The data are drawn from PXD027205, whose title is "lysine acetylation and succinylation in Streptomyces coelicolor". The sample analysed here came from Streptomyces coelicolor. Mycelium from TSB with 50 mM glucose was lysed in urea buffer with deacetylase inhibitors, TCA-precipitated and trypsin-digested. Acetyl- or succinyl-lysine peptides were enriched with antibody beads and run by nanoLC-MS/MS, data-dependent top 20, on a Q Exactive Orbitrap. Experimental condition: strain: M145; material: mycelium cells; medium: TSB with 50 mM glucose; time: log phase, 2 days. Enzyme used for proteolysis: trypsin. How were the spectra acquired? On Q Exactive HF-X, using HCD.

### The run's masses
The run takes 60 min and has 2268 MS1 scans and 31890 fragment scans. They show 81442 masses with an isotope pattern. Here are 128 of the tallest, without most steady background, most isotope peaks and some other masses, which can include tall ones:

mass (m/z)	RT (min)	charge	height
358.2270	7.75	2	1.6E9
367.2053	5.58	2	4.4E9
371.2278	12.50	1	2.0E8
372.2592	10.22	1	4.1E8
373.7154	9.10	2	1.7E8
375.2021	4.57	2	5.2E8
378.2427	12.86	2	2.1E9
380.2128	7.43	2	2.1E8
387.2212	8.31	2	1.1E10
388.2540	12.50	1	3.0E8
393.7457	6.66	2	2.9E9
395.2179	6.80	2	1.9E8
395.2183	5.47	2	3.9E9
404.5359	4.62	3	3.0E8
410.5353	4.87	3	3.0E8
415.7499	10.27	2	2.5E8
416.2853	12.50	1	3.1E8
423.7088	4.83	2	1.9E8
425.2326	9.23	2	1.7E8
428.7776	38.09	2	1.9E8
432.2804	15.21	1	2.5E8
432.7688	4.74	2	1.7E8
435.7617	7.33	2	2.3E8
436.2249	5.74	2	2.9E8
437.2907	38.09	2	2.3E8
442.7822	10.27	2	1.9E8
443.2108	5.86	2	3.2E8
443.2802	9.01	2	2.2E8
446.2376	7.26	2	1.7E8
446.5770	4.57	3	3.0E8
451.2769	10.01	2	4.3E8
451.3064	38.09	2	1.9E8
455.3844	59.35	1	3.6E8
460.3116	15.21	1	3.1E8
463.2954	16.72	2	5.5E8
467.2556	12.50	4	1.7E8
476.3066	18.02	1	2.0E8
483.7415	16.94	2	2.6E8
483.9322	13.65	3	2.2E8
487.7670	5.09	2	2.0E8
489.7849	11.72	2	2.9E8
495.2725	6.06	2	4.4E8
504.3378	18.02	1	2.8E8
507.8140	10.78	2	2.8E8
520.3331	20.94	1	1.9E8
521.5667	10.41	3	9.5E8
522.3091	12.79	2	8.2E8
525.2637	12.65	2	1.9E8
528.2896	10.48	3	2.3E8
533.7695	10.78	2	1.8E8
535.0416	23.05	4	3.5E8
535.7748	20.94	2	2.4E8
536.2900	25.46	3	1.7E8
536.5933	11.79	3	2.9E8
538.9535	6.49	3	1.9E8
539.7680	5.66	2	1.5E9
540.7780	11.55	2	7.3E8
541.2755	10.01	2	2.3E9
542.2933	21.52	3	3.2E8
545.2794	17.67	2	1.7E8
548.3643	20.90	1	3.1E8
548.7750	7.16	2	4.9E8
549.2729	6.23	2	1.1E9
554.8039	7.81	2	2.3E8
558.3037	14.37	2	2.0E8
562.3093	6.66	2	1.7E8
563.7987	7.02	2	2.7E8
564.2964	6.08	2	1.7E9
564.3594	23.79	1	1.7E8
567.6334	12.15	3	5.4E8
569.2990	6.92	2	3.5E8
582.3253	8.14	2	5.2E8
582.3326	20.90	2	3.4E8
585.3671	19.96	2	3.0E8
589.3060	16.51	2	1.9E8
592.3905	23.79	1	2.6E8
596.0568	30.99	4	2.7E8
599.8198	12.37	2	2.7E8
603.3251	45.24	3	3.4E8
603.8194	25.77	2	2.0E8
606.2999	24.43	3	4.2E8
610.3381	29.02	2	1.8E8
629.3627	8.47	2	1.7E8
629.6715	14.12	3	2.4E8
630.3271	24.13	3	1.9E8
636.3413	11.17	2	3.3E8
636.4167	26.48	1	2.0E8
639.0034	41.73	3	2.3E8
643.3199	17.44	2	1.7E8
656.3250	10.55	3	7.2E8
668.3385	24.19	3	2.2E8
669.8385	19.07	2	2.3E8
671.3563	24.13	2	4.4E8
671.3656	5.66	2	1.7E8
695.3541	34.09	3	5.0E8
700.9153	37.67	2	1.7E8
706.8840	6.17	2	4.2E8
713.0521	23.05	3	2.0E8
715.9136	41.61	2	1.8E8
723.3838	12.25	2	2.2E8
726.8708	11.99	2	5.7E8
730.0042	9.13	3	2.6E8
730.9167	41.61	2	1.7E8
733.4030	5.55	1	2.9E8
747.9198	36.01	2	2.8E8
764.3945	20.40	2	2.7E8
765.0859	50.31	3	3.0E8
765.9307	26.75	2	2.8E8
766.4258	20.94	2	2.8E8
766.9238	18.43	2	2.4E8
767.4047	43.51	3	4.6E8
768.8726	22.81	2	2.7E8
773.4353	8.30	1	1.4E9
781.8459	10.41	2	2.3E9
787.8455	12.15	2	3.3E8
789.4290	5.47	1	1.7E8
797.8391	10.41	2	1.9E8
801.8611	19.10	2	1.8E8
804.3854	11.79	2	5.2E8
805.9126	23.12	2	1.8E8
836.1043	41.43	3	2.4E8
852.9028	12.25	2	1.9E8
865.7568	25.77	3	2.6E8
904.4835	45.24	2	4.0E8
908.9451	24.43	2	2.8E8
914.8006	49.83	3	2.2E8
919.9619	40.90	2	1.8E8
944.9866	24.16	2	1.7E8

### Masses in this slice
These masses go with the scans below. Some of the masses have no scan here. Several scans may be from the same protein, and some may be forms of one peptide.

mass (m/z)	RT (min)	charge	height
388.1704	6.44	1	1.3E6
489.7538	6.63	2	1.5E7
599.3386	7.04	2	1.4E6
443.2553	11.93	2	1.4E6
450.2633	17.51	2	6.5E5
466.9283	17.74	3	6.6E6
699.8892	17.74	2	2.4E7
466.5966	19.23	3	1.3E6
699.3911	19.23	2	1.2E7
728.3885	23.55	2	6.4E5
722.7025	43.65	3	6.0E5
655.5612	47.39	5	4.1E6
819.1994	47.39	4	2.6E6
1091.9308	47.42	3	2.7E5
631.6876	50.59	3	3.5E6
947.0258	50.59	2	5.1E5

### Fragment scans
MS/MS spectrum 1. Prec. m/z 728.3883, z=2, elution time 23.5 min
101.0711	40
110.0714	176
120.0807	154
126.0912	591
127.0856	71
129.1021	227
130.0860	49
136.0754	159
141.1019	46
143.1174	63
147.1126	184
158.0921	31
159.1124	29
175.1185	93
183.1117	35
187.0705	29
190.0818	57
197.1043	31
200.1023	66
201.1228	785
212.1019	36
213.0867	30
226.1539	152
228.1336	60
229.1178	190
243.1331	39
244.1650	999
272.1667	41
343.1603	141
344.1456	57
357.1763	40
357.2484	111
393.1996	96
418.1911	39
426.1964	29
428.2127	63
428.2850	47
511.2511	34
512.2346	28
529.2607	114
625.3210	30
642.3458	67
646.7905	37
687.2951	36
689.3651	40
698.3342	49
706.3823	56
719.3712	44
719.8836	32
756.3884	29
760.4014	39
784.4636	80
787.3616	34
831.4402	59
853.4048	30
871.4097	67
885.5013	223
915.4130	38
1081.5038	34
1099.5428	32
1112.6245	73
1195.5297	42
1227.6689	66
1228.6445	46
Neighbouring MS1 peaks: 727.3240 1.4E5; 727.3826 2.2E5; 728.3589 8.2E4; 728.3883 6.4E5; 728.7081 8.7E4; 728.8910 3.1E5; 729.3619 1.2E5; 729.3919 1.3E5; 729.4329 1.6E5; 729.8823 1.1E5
Best match: DIDGK(+42.01)TNELAIPK - high, 99%
Protein: Large ribosomal subunit protein bL25 (rplY, Q9K3T9)
Peak labels:
  126.0912 imm K(ac)-NH3
  129.1021 y(1)-H2O+
  130.0860 y(1)-NH3+
  143.1174 imm K(ac)
  147.1126 y(1)+
  201.1228 a(2)+
  226.1539 y(2)-H2O+
  228.1336 internal GK(+42.01)
  229.1178 b(2)+
  243.1331 internal EL
  244.1650 y(2)+
  343.1603 internal DGK(+42.01)
  344.1456 b(3)+
  357.1763 internal NEL
  357.2484 y(3)+
  428.2127 internal NELA
  428.2850 y(4)+
  719.3712 p-H2O++
  719.8836 p-NH3++
  784.4636 y(7)+
  885.5013 y(8)+
  915.4130 b(8)+
  1081.5038 b(10)-H2O+
  1099.5428 b(10)+
  1112.6245 y(10)+
  1227.6689 y(11)+

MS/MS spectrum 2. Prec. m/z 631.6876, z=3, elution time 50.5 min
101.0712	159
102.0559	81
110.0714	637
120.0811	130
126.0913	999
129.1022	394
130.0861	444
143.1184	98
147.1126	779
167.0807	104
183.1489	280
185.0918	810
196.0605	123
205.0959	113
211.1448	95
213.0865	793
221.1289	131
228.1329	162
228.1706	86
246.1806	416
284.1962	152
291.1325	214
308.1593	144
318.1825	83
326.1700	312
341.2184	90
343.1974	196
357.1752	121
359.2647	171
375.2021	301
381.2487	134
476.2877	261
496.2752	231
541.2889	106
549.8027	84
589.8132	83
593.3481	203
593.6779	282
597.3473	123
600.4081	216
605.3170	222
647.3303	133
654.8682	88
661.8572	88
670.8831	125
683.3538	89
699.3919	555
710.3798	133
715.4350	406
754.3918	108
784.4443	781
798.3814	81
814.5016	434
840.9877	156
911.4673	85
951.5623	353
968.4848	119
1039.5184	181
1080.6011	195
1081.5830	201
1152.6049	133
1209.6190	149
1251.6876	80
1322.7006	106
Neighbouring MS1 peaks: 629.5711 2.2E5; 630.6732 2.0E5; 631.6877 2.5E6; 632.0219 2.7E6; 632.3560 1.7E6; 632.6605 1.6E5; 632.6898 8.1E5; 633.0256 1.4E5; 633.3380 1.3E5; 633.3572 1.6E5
Best match: DPIK(+42.01)GFLEHVDLQLVK - high, 99%
Protein: Large ribosomal subunit protein bL25 (rplY, Q9K3T9)
Peak labels:
  101.0712 imm Q
  102.0559 imm E
  110.0714 imm H
  120.0811 imm F
  126.0913 imm K(ac)-NH3
  129.1022 y(1)-H2O+
  130.0861 y(1)-NH3+
  143.1184 imm K(ac)
  147.1126 y(1)+
  183.1489 internal PI-CO
  185.0918 a(2)+
  205.0959 internal GF
  211.1448 internal PI
  213.0865 b(2)+
  228.1329 internal K(+42.01)G
  228.1706 y(2)-H2O+
  246.1806 y(2)+
  284.1962 internal IK(+42.01)
  308.1593 b(3)-H2O+
  318.1825 internal GFL
  326.1700 b(3)+
  341.2184 internal IK(+42.01)G
  357.1752 internal DLQ
  359.2647 y(3)+
  375.2021 internal K(+42.01)GF
  381.2487 internal PIK(+42.01)
  476.2877 y(8)++
  496.2752 b(4)+
  589.8132 b(10)++
  593.3481 y(15)+++
  593.6779 y(15)+++ 13C
  597.3473 y(10)++
  600.4081 y(5)+
  647.3303 b(11)++
  670.8831 y(11)++
  699.3919 y(12)++
  715.4350 y(6)+
  784.4443 y(13)++
  814.5016 y(7)+
  840.9877 y(14)++
  951.5623 y(8)+
  1080.6011 y(9)+

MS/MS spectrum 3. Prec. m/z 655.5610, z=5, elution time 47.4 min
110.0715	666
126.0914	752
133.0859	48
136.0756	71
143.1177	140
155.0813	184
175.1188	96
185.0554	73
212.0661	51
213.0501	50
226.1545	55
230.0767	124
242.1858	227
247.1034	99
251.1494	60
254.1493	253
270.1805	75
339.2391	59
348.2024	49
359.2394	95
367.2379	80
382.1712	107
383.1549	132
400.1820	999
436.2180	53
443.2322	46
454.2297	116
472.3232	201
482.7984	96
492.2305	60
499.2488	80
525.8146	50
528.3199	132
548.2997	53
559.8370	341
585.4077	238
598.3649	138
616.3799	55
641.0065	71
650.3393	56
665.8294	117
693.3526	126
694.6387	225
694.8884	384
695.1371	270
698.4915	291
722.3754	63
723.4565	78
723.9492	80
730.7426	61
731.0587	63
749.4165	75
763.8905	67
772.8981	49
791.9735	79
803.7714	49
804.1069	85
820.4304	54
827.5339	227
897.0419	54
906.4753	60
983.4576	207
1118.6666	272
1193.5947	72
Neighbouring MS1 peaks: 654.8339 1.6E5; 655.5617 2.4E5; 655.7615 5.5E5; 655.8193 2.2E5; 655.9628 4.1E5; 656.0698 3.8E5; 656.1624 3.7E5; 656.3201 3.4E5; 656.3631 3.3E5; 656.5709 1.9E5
Best match: DNK(+42.01)VPGVLYGHGSDPLHLTLPGHELLLALR - high, 99%
Protein: Large ribosomal subunit protein bL25 (rplY, Q9K3T9)
Peak labels:
  110.0715 imm H
  126.0914 imm K(ac)-NH3
  136.0756 imm Y
  143.1177 imm K(ac)
  155.0813 internal PG
  175.1188 y(1)+
  212.0661 b(2)-H2O+
  213.0501 b(2)-NH3+
  230.0767 b(2)+
  242.1858 internal K(+42.01)V-CO
  251.1494 internal LH
  254.1493 internal VPG
  270.1805 internal K(+42.01)V
  348.2024 internal PLH
  359.2394 y(3)+
  382.1712 b(3)-H2O+
  383.1549 b(3)-NH3+
  400.1820 b(3)+
  472.3232 y(4)+
  482.7984 y(8)++
  499.2488 b(4)+
  528.3199 y(14)+++
  559.8370 y(10)++
  585.4077 y(5)+
  598.3649 y(16)+++
  616.3799 y(11)++
  698.4915 y(6)+
  749.4165 y(21)+++
  791.9735 y(14)++
  803.7714 y(22)+++
  804.1069 y(22)+++ 13C
  827.5339 y(7)+
  897.0419 y(16)++
  1118.6666 y(10)+

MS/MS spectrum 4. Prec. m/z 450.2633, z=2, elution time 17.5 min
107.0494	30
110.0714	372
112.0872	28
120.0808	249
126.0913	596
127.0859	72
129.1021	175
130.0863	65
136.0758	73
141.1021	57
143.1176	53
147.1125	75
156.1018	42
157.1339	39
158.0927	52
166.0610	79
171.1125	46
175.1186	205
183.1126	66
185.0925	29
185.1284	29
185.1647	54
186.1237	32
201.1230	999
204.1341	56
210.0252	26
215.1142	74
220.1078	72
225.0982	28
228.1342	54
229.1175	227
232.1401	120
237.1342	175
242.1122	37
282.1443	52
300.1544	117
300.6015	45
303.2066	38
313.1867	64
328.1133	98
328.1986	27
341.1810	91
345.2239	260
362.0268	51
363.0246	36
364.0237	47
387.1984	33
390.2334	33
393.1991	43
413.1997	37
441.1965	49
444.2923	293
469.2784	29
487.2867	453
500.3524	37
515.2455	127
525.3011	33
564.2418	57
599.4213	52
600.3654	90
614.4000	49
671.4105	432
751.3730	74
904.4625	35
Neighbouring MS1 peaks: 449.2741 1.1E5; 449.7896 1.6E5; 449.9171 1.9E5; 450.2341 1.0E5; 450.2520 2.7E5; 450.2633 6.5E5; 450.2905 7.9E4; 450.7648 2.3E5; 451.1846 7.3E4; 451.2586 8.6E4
Best match: DIALPSGVK - high, 98%
Protein: Large ribosomal subunit protein bL25 (rplY, Q9K3T9)
Peak labels:
  129.1021 y(1)-H2O+
  130.0863 y(1)-NH3+
  147.1125 y(1)+
  201.1230 a(2)+
  229.1175 b(2)+
  242.1122 internal PSG
  282.1443 b(3)-H2O+
  300.1544 b(3)+
  341.1810 internal PSGV
  390.2334 y(4)+
  469.2784 y(5)-H2O+
  487.2867 y(5)+
  600.3654 y(6)+
  671.4105 y(7)+

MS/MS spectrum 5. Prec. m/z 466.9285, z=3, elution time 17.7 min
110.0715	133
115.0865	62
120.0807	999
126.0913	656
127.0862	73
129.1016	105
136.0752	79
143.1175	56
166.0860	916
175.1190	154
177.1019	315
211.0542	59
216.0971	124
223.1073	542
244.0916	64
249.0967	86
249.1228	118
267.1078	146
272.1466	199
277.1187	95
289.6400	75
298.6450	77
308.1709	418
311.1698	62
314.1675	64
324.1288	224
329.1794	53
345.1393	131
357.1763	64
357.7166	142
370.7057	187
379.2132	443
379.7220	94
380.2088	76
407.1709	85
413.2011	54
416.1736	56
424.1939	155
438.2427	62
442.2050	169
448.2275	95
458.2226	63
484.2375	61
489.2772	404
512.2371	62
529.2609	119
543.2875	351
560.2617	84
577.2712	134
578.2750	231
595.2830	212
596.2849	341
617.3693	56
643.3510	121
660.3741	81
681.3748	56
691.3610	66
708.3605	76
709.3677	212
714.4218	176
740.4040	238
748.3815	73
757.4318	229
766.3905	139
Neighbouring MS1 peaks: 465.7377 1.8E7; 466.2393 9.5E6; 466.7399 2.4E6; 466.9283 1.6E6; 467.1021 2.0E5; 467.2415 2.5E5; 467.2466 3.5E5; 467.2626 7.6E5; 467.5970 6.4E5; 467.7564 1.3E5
Best match: TNELAIPK(+42.01)SVQ(+0.98)R - very low, 30%; alternatively TNELAIPK(+42.01)SVQR as its M+1 isotope - very low, 10%
Protein: Large ribosomal subunit protein bL25 (rplY, Q9K3T9), if the peptide is right
Peak labels (first sequence):
  126.0913 imm K(ac)-NH3
  143.1175 imm K(ac)
  175.1190 y(1)+
  216.0971 b(2)+
  345.1393 b(3)+
  370.7057 y(6)-NH3++
  379.2132 y(6)++
  458.2226 b(4)+
  512.2371 b(5)-NH3+
  529.2609 b(5)+
  660.3741 y(5)+

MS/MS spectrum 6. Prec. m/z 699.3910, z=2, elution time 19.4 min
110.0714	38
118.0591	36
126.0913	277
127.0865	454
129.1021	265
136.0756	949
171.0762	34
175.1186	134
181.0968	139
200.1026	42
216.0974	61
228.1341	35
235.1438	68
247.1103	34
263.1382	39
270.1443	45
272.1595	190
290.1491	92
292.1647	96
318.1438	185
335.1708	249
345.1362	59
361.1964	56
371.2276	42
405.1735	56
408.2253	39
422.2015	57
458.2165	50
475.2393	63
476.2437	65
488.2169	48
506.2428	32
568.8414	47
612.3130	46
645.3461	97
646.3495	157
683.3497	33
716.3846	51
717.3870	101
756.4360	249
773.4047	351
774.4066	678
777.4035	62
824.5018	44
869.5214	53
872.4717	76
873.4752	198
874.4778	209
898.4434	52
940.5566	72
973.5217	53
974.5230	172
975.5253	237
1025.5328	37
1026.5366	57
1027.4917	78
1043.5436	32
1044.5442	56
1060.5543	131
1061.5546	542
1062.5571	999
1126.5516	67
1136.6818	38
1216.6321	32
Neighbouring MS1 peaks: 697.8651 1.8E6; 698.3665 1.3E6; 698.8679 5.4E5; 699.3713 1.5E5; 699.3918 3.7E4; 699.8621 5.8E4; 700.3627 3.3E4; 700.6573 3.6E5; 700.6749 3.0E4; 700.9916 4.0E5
Best match: TNELAIPK(+42.01)SVQR - fairly high, 90%
Protein: Large ribosomal subunit protein bL25 (rplY, Q9K3T9)
Peak labels:
  126.0913 imm K(ac)-NH3
  175.1186 y(1)+
  216.0974 b(2)+
  345.1362 b(3)+
  756.4360 y(6)+
  869.5214 y(7)+
  940.5566 y(8)+

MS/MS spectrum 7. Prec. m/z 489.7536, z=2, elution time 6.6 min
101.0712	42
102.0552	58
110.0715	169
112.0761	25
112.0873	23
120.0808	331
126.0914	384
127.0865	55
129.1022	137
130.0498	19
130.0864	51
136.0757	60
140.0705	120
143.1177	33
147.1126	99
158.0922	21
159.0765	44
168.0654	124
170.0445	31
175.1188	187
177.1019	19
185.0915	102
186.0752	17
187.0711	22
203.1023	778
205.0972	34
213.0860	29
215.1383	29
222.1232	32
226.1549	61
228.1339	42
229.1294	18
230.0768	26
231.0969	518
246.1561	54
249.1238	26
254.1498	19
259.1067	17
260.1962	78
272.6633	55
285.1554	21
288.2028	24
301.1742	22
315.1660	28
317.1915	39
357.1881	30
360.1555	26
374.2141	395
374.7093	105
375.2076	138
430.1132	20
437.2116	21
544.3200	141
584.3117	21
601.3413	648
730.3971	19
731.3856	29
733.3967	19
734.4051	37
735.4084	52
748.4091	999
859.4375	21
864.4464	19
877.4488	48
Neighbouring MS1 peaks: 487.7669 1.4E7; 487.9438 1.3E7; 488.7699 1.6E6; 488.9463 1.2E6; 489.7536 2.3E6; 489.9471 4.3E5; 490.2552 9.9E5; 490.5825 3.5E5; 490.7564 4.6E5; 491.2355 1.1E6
Best match: TEFGK(+42.01)GAAR - high, 99%
Protein: Large ribosomal subunit protein bL25 (rplY, Q9K3T9)
Peak labels:
  102.0552 imm E
  112.0873 imm R-NH3
  120.0808 imm F
  126.0914 imm K(ac)-NH3
  143.1177 imm K(ac)
  158.0922 y(1)-NH3+
  175.1188 y(1)+
  177.1019 internal FG-CO
  203.1023 a(2)+
  205.0972 internal FG
  213.0860 b(2)-H2O+
  228.1339 internal GK(+42.01)
  229.1294 y(2)-NH3+
  231.0969 b(2)+
  246.1561 y(2)+
  272.6633 y(5)++
  285.1554 internal GK(+42.01)G
  301.1742 y(6)++
  317.1915 y(3)+
  357.1881 y(4)-NH3+
  360.1555 b(3)-H2O+
  374.2141 y(4)+
  374.7093 y(7)++
  544.3200 y(5)+
  584.3117 y(6)-NH3+
  601.3413 y(6)+
  731.3856 y(7)-NH3+
  748.4091 y(7)+
  859.4375 y(8)-H2O+
  877.4488 y(8)+

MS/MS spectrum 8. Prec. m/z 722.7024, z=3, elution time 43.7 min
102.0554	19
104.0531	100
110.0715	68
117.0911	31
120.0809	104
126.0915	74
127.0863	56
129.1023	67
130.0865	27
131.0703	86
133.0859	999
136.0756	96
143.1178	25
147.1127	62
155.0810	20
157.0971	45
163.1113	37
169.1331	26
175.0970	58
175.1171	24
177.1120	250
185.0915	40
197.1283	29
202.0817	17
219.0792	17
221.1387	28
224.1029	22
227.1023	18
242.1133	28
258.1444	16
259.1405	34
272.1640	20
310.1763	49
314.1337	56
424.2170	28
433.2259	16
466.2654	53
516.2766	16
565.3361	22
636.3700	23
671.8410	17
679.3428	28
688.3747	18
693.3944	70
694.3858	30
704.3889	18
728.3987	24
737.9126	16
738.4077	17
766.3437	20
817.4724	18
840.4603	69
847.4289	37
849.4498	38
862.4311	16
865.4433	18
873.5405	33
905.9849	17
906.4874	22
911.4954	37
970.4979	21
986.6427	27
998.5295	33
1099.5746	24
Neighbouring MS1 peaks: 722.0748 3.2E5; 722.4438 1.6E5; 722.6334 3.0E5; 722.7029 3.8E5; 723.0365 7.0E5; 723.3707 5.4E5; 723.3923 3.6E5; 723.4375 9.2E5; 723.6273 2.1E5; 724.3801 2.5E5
Best match: (+43.01)-SKSGLYVSMATSAFGAVGVYK - low, 45%; alternatively SK(+43.01)SGLYVSMATSAFGAVGVYK - low, 45%
Protein: Membrane protein (SCO5500, Q9Z579)
Peak labels (first sequence):
  104.0531 imm M
  120.0809 imm F
  129.1023 y(1)-H2O+
  130.0865 y(1)-NH3+
  136.0756 imm Y
  147.1127 y(1)+
  242.1133 b(2)-NH3+
  258.1444 internal SGL
  259.1405 b(2)+
  310.1763 y(2)+
  424.2170 b(8)-H2O++
  433.2259 b(8)++
  466.2654 y(4)+
  516.2766 b(5)+
  565.3361 y(5)+
  636.3700 y(6)+
  679.3428 b(6)+
  693.3944 y(7)+
  840.4603 y(8)+
  847.4289 b(8)-H2O+
  865.4433 b(8)+
  911.4954 y(9)+
  998.5295 y(10)+
  1099.5746 y(11)+

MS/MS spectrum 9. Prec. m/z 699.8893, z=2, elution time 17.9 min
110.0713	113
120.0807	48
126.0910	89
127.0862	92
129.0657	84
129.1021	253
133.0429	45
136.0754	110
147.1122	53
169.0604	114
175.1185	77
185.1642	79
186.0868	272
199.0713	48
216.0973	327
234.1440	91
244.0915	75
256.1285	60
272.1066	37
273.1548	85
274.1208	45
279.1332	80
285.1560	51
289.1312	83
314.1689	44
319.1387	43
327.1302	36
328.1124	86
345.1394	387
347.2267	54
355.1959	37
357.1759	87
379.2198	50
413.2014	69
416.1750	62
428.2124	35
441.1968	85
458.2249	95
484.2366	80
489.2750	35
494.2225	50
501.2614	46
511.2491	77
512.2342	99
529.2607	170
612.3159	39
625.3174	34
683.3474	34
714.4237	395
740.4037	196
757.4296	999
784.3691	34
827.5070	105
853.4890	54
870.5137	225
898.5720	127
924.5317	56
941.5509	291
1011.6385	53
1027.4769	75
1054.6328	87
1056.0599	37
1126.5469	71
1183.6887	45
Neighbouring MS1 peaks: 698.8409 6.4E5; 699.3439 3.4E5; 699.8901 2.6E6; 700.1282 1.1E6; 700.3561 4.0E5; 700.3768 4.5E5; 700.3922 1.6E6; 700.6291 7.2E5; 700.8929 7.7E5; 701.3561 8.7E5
Against scan 6, this peptide measures about 1.00 Da heavier. The peaks in common include scan 6's b(2)+, b(3)+ and y(1)+. Shifted by that mass: scan 6's y(6)+ to 757.4296, y(7)+ to 870.5137, y(8)+ to 941.5509.
Best match: TNELAIPK(+43.01)SVQR - fairly high, 90%
Protein: Large ribosomal subunit protein bL25 (rplY, Q9K3T9)
Peak labels:
  175.1185 y(1)+
  199.0713 b(2)-NH3+
  216.0973 b(2)+
  244.0915 internal NE
  314.1689 internal ELA
  327.1302 b(3)-H2O+
  328.1124 b(3)-NH3+
  345.1394 b(3)+
  357.1759 internal NEL
  379.2198 y(6)++
  428.2124 internal NELA
  441.1968 b(4)-NH3+
  458.2249 b(4)+
  489.2750 y(4)+
  511.2491 b(5)-H2O+
  512.2342 b(5)-NH3+
  529.2607 b(5)+
  625.3174 b(6)-NH3+
  740.4037 y(6)-NH3+
  757.4296 y(6)+
  853.4890 y(7)-NH3+
  870.5137 y(7)+
  924.5317 y(8)-NH3+
  941.5509 y(8)+
  1054.6328 y(9)+

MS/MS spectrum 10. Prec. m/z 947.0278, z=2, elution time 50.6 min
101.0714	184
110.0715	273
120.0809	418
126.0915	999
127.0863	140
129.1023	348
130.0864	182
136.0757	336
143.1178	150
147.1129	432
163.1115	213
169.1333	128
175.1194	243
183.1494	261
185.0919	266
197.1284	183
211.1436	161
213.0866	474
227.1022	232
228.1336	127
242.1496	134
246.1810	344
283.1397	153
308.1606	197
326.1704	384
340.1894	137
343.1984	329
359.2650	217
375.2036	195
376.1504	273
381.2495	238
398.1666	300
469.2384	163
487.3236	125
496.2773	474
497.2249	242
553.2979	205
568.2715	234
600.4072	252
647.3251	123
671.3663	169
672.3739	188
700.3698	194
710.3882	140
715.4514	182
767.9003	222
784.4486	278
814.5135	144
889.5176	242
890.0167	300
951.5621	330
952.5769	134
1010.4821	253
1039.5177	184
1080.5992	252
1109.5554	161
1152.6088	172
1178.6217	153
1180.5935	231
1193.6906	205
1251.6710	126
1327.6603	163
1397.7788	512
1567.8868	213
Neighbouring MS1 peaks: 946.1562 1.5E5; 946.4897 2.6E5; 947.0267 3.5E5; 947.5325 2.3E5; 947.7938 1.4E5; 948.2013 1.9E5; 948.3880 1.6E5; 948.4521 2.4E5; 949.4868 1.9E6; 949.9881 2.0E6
The same neutral mass as scan 2, in a different charge state and at about the same time. The peaks in common include that scan's b(11)++, y(1)+, y(2)+, y(3)+, y(5)+, y(8)+, y(9)+ and y(13)++.
Best match: DPIK(+42.01)GFLEHVDLQLVK - high, 99%
Protein: Large ribosomal subunit protein bL25 (rplY, Q9K3T9)
Peak labels:
  101.0714 imm Q
  110.0715 imm H
  120.0809 imm F
  126.0915 imm K(ac)-NH3
  129.1023 y(1)-H2O+
  130.0864 y(1)-NH3+
  143.1178 imm K(ac)
  147.1129 y(1)+
  183.1494 internal PI-CO
  185.0919 a(2)+
  211.1436 internal PI
  213.0866 b(2)+
  228.1336 internal K(+42.01)G
  242.1496 internal LQ
  246.1810 y(2)+
  308.1606 b(3)-H2O+
  326.1704 b(3)+
  359.2650 y(3)+
  375.2036 internal K(+42.01)GF
  381.2495 internal PIK(+42.01)
  487.3236 y(4)+
  496.2773 b(4)+
  553.2979 b(5)+
  600.4072 y(5)+
  647.3251 b(11)++
  672.3739 a(6)+
  700.3698 b(6)+
  767.9003 b(13)++
  784.4486 y(13)++
  889.5176 y(15)++
  890.0167 y(15)++ 13C
  951.5621 y(8)+
  1080.5992 y(9)+
  1178.6217 b(10)+
  1193.6906 y(10)+
  1397.7788 y(12)+
  1567.8868 y(13)+

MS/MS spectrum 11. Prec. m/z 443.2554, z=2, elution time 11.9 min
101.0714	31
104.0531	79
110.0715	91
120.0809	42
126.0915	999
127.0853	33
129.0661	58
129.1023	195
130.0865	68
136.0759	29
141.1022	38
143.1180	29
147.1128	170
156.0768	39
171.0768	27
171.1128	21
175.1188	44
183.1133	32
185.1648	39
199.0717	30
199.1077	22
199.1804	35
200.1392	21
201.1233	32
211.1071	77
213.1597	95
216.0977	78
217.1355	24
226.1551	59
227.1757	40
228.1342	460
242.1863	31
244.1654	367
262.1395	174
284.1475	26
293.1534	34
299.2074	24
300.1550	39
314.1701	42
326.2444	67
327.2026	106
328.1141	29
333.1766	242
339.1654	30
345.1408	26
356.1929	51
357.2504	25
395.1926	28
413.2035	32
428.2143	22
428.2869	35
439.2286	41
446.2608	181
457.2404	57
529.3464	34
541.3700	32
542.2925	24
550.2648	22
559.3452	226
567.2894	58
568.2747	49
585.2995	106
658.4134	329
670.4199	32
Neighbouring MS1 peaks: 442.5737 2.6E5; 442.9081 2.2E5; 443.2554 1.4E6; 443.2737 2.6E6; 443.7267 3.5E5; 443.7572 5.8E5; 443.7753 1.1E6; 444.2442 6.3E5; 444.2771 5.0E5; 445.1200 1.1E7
Against scan 6, this peptide measures about 512.27 Da lighter. Shared peaks include that scan's b(2)+ and b(3)+. Shifted by that mass: that scan's y(6)+ to 244.1654 (y(2)+ here), y(7)+ to 357.2504 (y(3)+ here), y(8)+ to 428.2869 (y(4)+ here).
Best match: TNELAIPK - high, 99%
Protein: Large ribosomal subunit protein bL25 (rplY, Q9K3T9)
Peak labels:
  129.1023 y(1)-H2O+
  130.0865 y(1)-NH3+
  147.1128 y(1)+
  199.0717 b(2)-NH3+
  216.0977 b(2)+
  226.1551 y(2)-H2O+
  244.1654 y(2)+
  328.1141 b(3)-NH3+
  345.1408 b(3)+
  357.2504 y(3)+
  428.2869 y(4)+
  541.3700 y(5)+
  670.4199 y(6)+

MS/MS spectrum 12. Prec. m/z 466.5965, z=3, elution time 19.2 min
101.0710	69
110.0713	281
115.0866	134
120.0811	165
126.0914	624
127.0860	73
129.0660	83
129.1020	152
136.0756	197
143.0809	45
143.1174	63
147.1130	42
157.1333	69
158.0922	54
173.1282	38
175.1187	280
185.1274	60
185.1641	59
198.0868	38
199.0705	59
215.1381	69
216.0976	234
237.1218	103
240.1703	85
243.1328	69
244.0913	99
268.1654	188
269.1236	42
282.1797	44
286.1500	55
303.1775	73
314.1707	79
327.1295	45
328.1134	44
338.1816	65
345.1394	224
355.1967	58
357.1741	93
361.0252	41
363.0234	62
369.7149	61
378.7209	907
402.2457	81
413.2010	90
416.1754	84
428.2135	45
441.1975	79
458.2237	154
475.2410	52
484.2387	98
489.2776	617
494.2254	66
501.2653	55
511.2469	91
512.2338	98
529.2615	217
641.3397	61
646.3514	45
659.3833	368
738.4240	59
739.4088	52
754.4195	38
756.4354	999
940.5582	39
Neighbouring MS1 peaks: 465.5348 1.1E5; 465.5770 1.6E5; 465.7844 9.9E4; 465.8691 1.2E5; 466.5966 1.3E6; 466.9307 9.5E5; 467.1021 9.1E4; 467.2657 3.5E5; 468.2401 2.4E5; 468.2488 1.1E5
Same neutral mass as scan 6, in a different charge state and at about the same time. Shared peaks include scan 6's b(2)+, b(3)+, y(1)+, y(6)+ and y(8)+.
Best match: TNELAIPK(+42.01)SVQR - high, 99%
Protein: Large ribosomal subunit protein bL25 (rplY, Q9K3T9)
Peak labels:
  101.0710 imm Q
  126.0914 imm K(ac)-NH3
  143.1174 imm K(ac)
  157.1333 internal LA-CO
  158.0922 y(1)-NH3+
  175.1187 y(1)+
  185.1274 internal LA
  198.0868 b(2)-H2O+
  199.0705 b(2)-NH3+
  215.1381 internal EL-CO
  216.0976 b(2)+
  240.1703 internal PK(+42.01)-CO
  243.1328 internal EL
  244.0913 internal NE
  268.1654 internal PK(+42.01)
  282.1797 internal AIP
  286.1500 y(2)-NH3+
  303.1775 y(2)+
  314.1707 internal ELA
  327.1295 b(3)-H2O+
  328.1134 b(3)-NH3+
  345.1394 b(3)+
  355.1967 internal PK(+42.01)S
  357.1741 internal NEL
  369.7149 y(6)-H2O++
  378.7209 y(6)++
  402.2457 y(3)+
  428.2135 internal NELA
  441.1975 b(4)-NH3+
  458.2237 b(4)+
  489.2776 y(4)+
  501.2653 a(5)+
  511.2469 b(5)-H2O+
  512.2338 b(5)-NH3+
  529.2615 b(5)+
  659.3833 y(5)+
  738.4240 y(6)-H2O+
  756.4354 y(6)+
  940.5582 y(8)+

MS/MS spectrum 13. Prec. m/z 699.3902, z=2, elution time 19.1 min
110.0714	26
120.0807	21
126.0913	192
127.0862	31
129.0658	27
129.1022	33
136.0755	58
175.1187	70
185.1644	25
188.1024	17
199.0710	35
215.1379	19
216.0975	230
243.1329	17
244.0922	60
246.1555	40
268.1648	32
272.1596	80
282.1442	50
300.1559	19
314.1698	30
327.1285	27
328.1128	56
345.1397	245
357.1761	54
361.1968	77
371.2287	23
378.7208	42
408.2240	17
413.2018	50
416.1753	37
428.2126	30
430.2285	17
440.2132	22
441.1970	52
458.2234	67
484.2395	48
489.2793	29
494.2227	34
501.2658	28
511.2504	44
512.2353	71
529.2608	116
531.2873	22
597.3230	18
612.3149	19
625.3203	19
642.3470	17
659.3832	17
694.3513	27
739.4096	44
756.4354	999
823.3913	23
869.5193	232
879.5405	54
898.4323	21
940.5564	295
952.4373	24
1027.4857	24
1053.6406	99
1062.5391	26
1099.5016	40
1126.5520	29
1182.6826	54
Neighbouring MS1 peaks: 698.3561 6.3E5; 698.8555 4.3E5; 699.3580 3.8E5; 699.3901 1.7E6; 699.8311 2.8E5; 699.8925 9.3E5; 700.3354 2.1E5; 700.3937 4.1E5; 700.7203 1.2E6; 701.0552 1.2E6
The same precursor as scan 6 and at about the same time. Recurring here: scan 6's b(2)+, b(3)+, y(1)+, y(6)+, y(7)+ and y(8)+.
Best match: TNELAIPK(+42.01)SVQR - high, 99%
Protein: Large ribosomal subunit protein bL25 (rplY, Q9K3T9)
Peak labels:
  126.0913 imm K(ac)-NH3
  175.1187 y(1)+
  188.1024 a(2)+
  199.0710 b(2)-NH3+
  215.1379 internal EL-CO
  216.0975 b(2)+
  243.1329 internal EL
  244.0922 internal NE
  268.1648 internal PK(+42.01)
  314.1698 internal ELA
  327.1285 b(3)-H2O+
  328.1128 b(3)-NH3+
  345.1397 b(3)+
  357.1761 internal NEL
  378.7208 y(6)++
  428.2126 internal NELA
  430.2285 a(4)+
  440.2132 b(4)-H2O+
  441.1970 b(4)-NH3+
  458.2234 b(4)+
  489.2793 y(4)+
  501.2658 a(5)+
  511.2504 b(5)-H2O+
  512.2353 b(5)-NH3+
  529.2608 b(5)+
  625.3203 b(6)-NH3+
  642.3470 b(6)+
  659.3832 y(5)+
  756.4354 y(6)+
  869.5193 y(7)+
  940.5564 y(8)+
  1053.6406 y(9)+
  1182.6826 y(10)+

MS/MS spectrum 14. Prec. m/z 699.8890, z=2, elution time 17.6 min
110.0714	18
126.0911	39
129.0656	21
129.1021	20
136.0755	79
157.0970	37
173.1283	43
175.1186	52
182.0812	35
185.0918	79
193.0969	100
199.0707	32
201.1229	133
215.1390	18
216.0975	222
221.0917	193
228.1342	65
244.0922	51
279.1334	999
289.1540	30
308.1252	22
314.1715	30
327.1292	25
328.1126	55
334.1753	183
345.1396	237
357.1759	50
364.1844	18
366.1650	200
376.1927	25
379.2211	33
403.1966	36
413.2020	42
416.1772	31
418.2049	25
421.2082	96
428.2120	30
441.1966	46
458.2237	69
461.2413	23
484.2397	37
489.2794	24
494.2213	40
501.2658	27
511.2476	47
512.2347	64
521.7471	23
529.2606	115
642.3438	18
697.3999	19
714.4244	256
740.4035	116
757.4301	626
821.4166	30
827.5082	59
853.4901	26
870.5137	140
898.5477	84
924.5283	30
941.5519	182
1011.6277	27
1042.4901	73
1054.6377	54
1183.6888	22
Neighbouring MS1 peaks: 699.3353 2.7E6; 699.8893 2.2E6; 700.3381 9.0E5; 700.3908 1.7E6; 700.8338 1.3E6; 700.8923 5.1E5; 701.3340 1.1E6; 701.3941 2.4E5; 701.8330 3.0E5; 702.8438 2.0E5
Same precursor as scan 9 and at about the same time. Shared peaks include that scan's b(5)+, y(1)+, y(4)+, y(6)+, y(6)++, y(7)+, y(8)+ and y(9)+.
Best match: TNELAIPK(+43.01)SVQR - fairly high, 90%
Protein: Large ribosomal subunit protein bL25 (rplY, Q9K3T9)
Peak labels:
  175.1186 y(1)+
  199.0707 b(2)-NH3+
  216.0975 b(2)+
  314.1715 internal ELA
  327.1292 b(3)-H2O+
  328.1126 b(3)-NH3+
  345.1396 b(3)+
  357.1759 internal NEL
  379.2211 y(6)++
  428.2120 internal NELA
  441.1966 b(4)-NH3+
  458.2237 b(4)+
  489.2794 y(4)+
  501.2658 a(5)+
  511.2476 b(5)-H2O+
  512.2347 b(5)-NH3+
  529.2606 b(5)+
  642.3438 b(6)+
  740.4035 y(6)-NH3+
  757.4301 y(6)+
  853.4901 y(7)-NH3+
  870.5137 y(7)+
  924.5283 y(8)-NH3+
  941.5519 y(8)+
  1054.6377 y(9)+

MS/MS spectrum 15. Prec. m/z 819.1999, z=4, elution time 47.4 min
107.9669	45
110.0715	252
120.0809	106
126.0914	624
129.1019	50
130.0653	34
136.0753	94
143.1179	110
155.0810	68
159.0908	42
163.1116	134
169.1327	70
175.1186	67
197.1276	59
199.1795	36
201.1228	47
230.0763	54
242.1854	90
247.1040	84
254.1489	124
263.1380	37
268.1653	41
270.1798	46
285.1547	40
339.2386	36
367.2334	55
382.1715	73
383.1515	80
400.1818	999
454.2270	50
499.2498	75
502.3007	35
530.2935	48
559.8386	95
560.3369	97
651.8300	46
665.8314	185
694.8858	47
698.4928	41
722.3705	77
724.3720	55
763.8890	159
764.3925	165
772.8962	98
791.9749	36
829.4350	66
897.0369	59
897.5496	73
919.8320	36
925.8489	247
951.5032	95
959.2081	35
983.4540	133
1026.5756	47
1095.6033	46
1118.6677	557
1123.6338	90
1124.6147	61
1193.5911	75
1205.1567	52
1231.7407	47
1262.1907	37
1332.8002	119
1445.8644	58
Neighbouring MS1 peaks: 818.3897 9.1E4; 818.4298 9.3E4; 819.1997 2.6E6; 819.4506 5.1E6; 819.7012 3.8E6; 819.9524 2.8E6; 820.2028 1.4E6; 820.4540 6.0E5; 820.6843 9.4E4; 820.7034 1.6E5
The same neutral mass as scan 3, at another charge and at about the same time. Shared peaks include scan 3's b(3)+, b(4)+, y(1)+, y(6)+, y(10)+, y(10)++, y(14)++ and y(16)++.
Best match: DNK(+42.01)VPGVLYGHGSDPLHLTLPGHELLLALR - fairly high, 90%
Protein: Large ribosomal subunit protein bL25 (rplY, Q9K3T9)
Peak labels:
  110.0715 imm H
  126.0914 imm K(ac)-NH3
  136.0753 imm Y
  143.1179 imm K(ac)
  155.0810 internal PG
  169.1327 internal VP-CO
  175.1186 y(1)+
  197.1276 internal VP
  230.0763 b(2)+
  242.1854 internal K(+42.01)V-CO
  254.1489 internal VPG
  268.1653 internal LPG
  270.1798 internal K(+42.01)V
  285.1547 internal NK(+42.01)
  367.2334 internal K(+42.01)VP
  382.1715 b(3)-H2O+
  383.1515 b(3)-NH3+
  400.1818 b(3)+
  499.2498 b(4)+
  502.3007 y(9)-H2O++
  530.2935 internal PGVLY
  559.8386 y(10)++
  560.3369 y(10)++ 13C
  698.4928 y(6)+
  791.9749 y(14)++
  897.0369 y(16)++
  925.8489 y(26)+++
  1026.5756 y(19)++
  1118.6677 y(10)+
  1123.6338 y(21)++
  1205.1567 y(22)++
  1231.7407 y(11)+
  1332.8002 y(12)+
  1445.8644 y(13)+

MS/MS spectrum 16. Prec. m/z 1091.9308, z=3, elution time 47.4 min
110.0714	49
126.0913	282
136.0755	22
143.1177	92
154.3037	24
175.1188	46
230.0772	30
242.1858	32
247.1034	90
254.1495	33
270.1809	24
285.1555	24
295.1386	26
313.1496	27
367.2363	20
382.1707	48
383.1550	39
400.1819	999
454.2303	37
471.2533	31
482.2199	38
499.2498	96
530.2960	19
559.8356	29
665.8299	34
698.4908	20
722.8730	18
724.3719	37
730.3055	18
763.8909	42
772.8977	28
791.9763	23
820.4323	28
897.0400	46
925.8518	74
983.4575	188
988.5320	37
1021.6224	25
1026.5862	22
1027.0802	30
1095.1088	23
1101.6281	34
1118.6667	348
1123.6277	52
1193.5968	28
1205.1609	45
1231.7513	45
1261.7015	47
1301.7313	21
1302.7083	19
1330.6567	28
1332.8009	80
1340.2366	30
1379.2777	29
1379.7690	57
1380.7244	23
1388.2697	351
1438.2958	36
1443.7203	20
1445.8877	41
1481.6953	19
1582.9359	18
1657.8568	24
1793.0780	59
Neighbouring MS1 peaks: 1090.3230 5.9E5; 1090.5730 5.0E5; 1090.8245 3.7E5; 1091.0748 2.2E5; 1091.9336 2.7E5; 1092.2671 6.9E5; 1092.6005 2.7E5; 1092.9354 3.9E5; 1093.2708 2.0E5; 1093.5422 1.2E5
Same neutral mass as scan 15, at another charge and at about the same time. Recurring here: scan 15's y(11)+, y(12)+, y(13)+, y(14)++, y(16)++, y(19)++, y(21)++ and y(22)++.
Best match: DNK(+42.01)VPGVLYGHGSDPLHLTLPGHELLLALR - high, 99%
Protein: Large ribosomal subunit protein bL25 (rplY, Q9K3T9)
Peak labels:
  110.0714 imm H
  126.0913 imm K(ac)-NH3
  136.0755 imm Y
  143.1177 imm K(ac)
  175.1188 y(1)+
  230.0772 b(2)+
  242.1858 internal K(+42.01)V-CO
  254.1495 internal VPG
  270.1809 internal K(+42.01)V
  285.1555 internal NK(+42.01)
  367.2363 internal K(+42.01)VP
  382.1707 b(3)-H2O+
  383.1550 b(3)-NH3+
  400.1819 b(3)+
  471.2533 a(4)+
  482.2199 b(4)-NH3+
  499.2498 b(4)+
  530.2960 internal PGVLY
  559.8356 y(10)++
  698.4908 y(6)+
  791.9763 y(14)++
  897.0400 y(16)++
  1021.6224 y(9)+
  1026.5862 y(19)++
  1027.0802 y(19)++ 13C
  1095.1088 y(20)++
  1101.6281 y(10)-NH3+
  1118.6667 y(10)+
  1123.6277 y(21)++
  1205.1609 y(22)++
  1231.7513 y(11)+
  1261.7015 y(23)++
  1302.7083 y(24)-NH3++
  1332.8009 y(12)+
  1379.2777 y(26)-H2O++
  1379.7690 y(26)-NH3++
  1388.2697 y(26)++
  1445.8877 y(13)+
  1481.6953 b(14)+
  1582.9359 y(14)+
  1793.0780 y(16)+

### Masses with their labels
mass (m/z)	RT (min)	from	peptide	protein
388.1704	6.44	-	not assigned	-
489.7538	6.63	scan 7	TEFGK(+42.01)GAAR	rplY
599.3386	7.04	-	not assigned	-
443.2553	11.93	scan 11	TNELAIPK	rplY
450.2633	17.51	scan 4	DIALPSGVK	rplY
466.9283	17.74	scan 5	TNELAIPK(+42.01)SVQ(+0.98)R (only a guess)	rplY, if the peptide is right
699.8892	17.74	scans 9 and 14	TNELAIPK(+43.01)SVQR	rplY
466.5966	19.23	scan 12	TNELAIPK(+42.01)SVQR	rplY
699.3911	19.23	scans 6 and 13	TNELAIPK(+42.01)SVQR	rplY
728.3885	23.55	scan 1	DIDGK(+42.01)TNELAIPK	rplY
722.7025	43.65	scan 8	(+43.01)-SKSGLYVSMATSAFGAVGVYK (site uncertain)	Membrane protein (Q9Z579)
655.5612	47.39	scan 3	DNK(+42.01)VPGVLYGHGSDPLHLTLPGHELLLALR	rplY
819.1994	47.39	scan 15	DNK(+42.01)VPGVLYGHGSDPLHLTLPGHELLLALR	rplY
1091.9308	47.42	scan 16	DNK(+42.01)VPGVLYGHGSDPLHLTLPGHELLLALR	rplY
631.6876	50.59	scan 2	DPIK(+42.01)GFLEHVDLQLVK	rplY
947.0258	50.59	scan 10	DPIK(+42.01)GFLEHVDLQLVK	rplY

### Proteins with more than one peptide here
- Scans 1, 2, 3, 4, 6, 7, 9, 10, 11, 12, 13, 14, 15 and 16: 7 peptides of Large ribosomal subunit protein bL25 (rplY, Q9K3T9). These scans cover residues 12-20, 25-54, 63-95 and 156-164 of its 198 residues. Scan 5 may belong here too.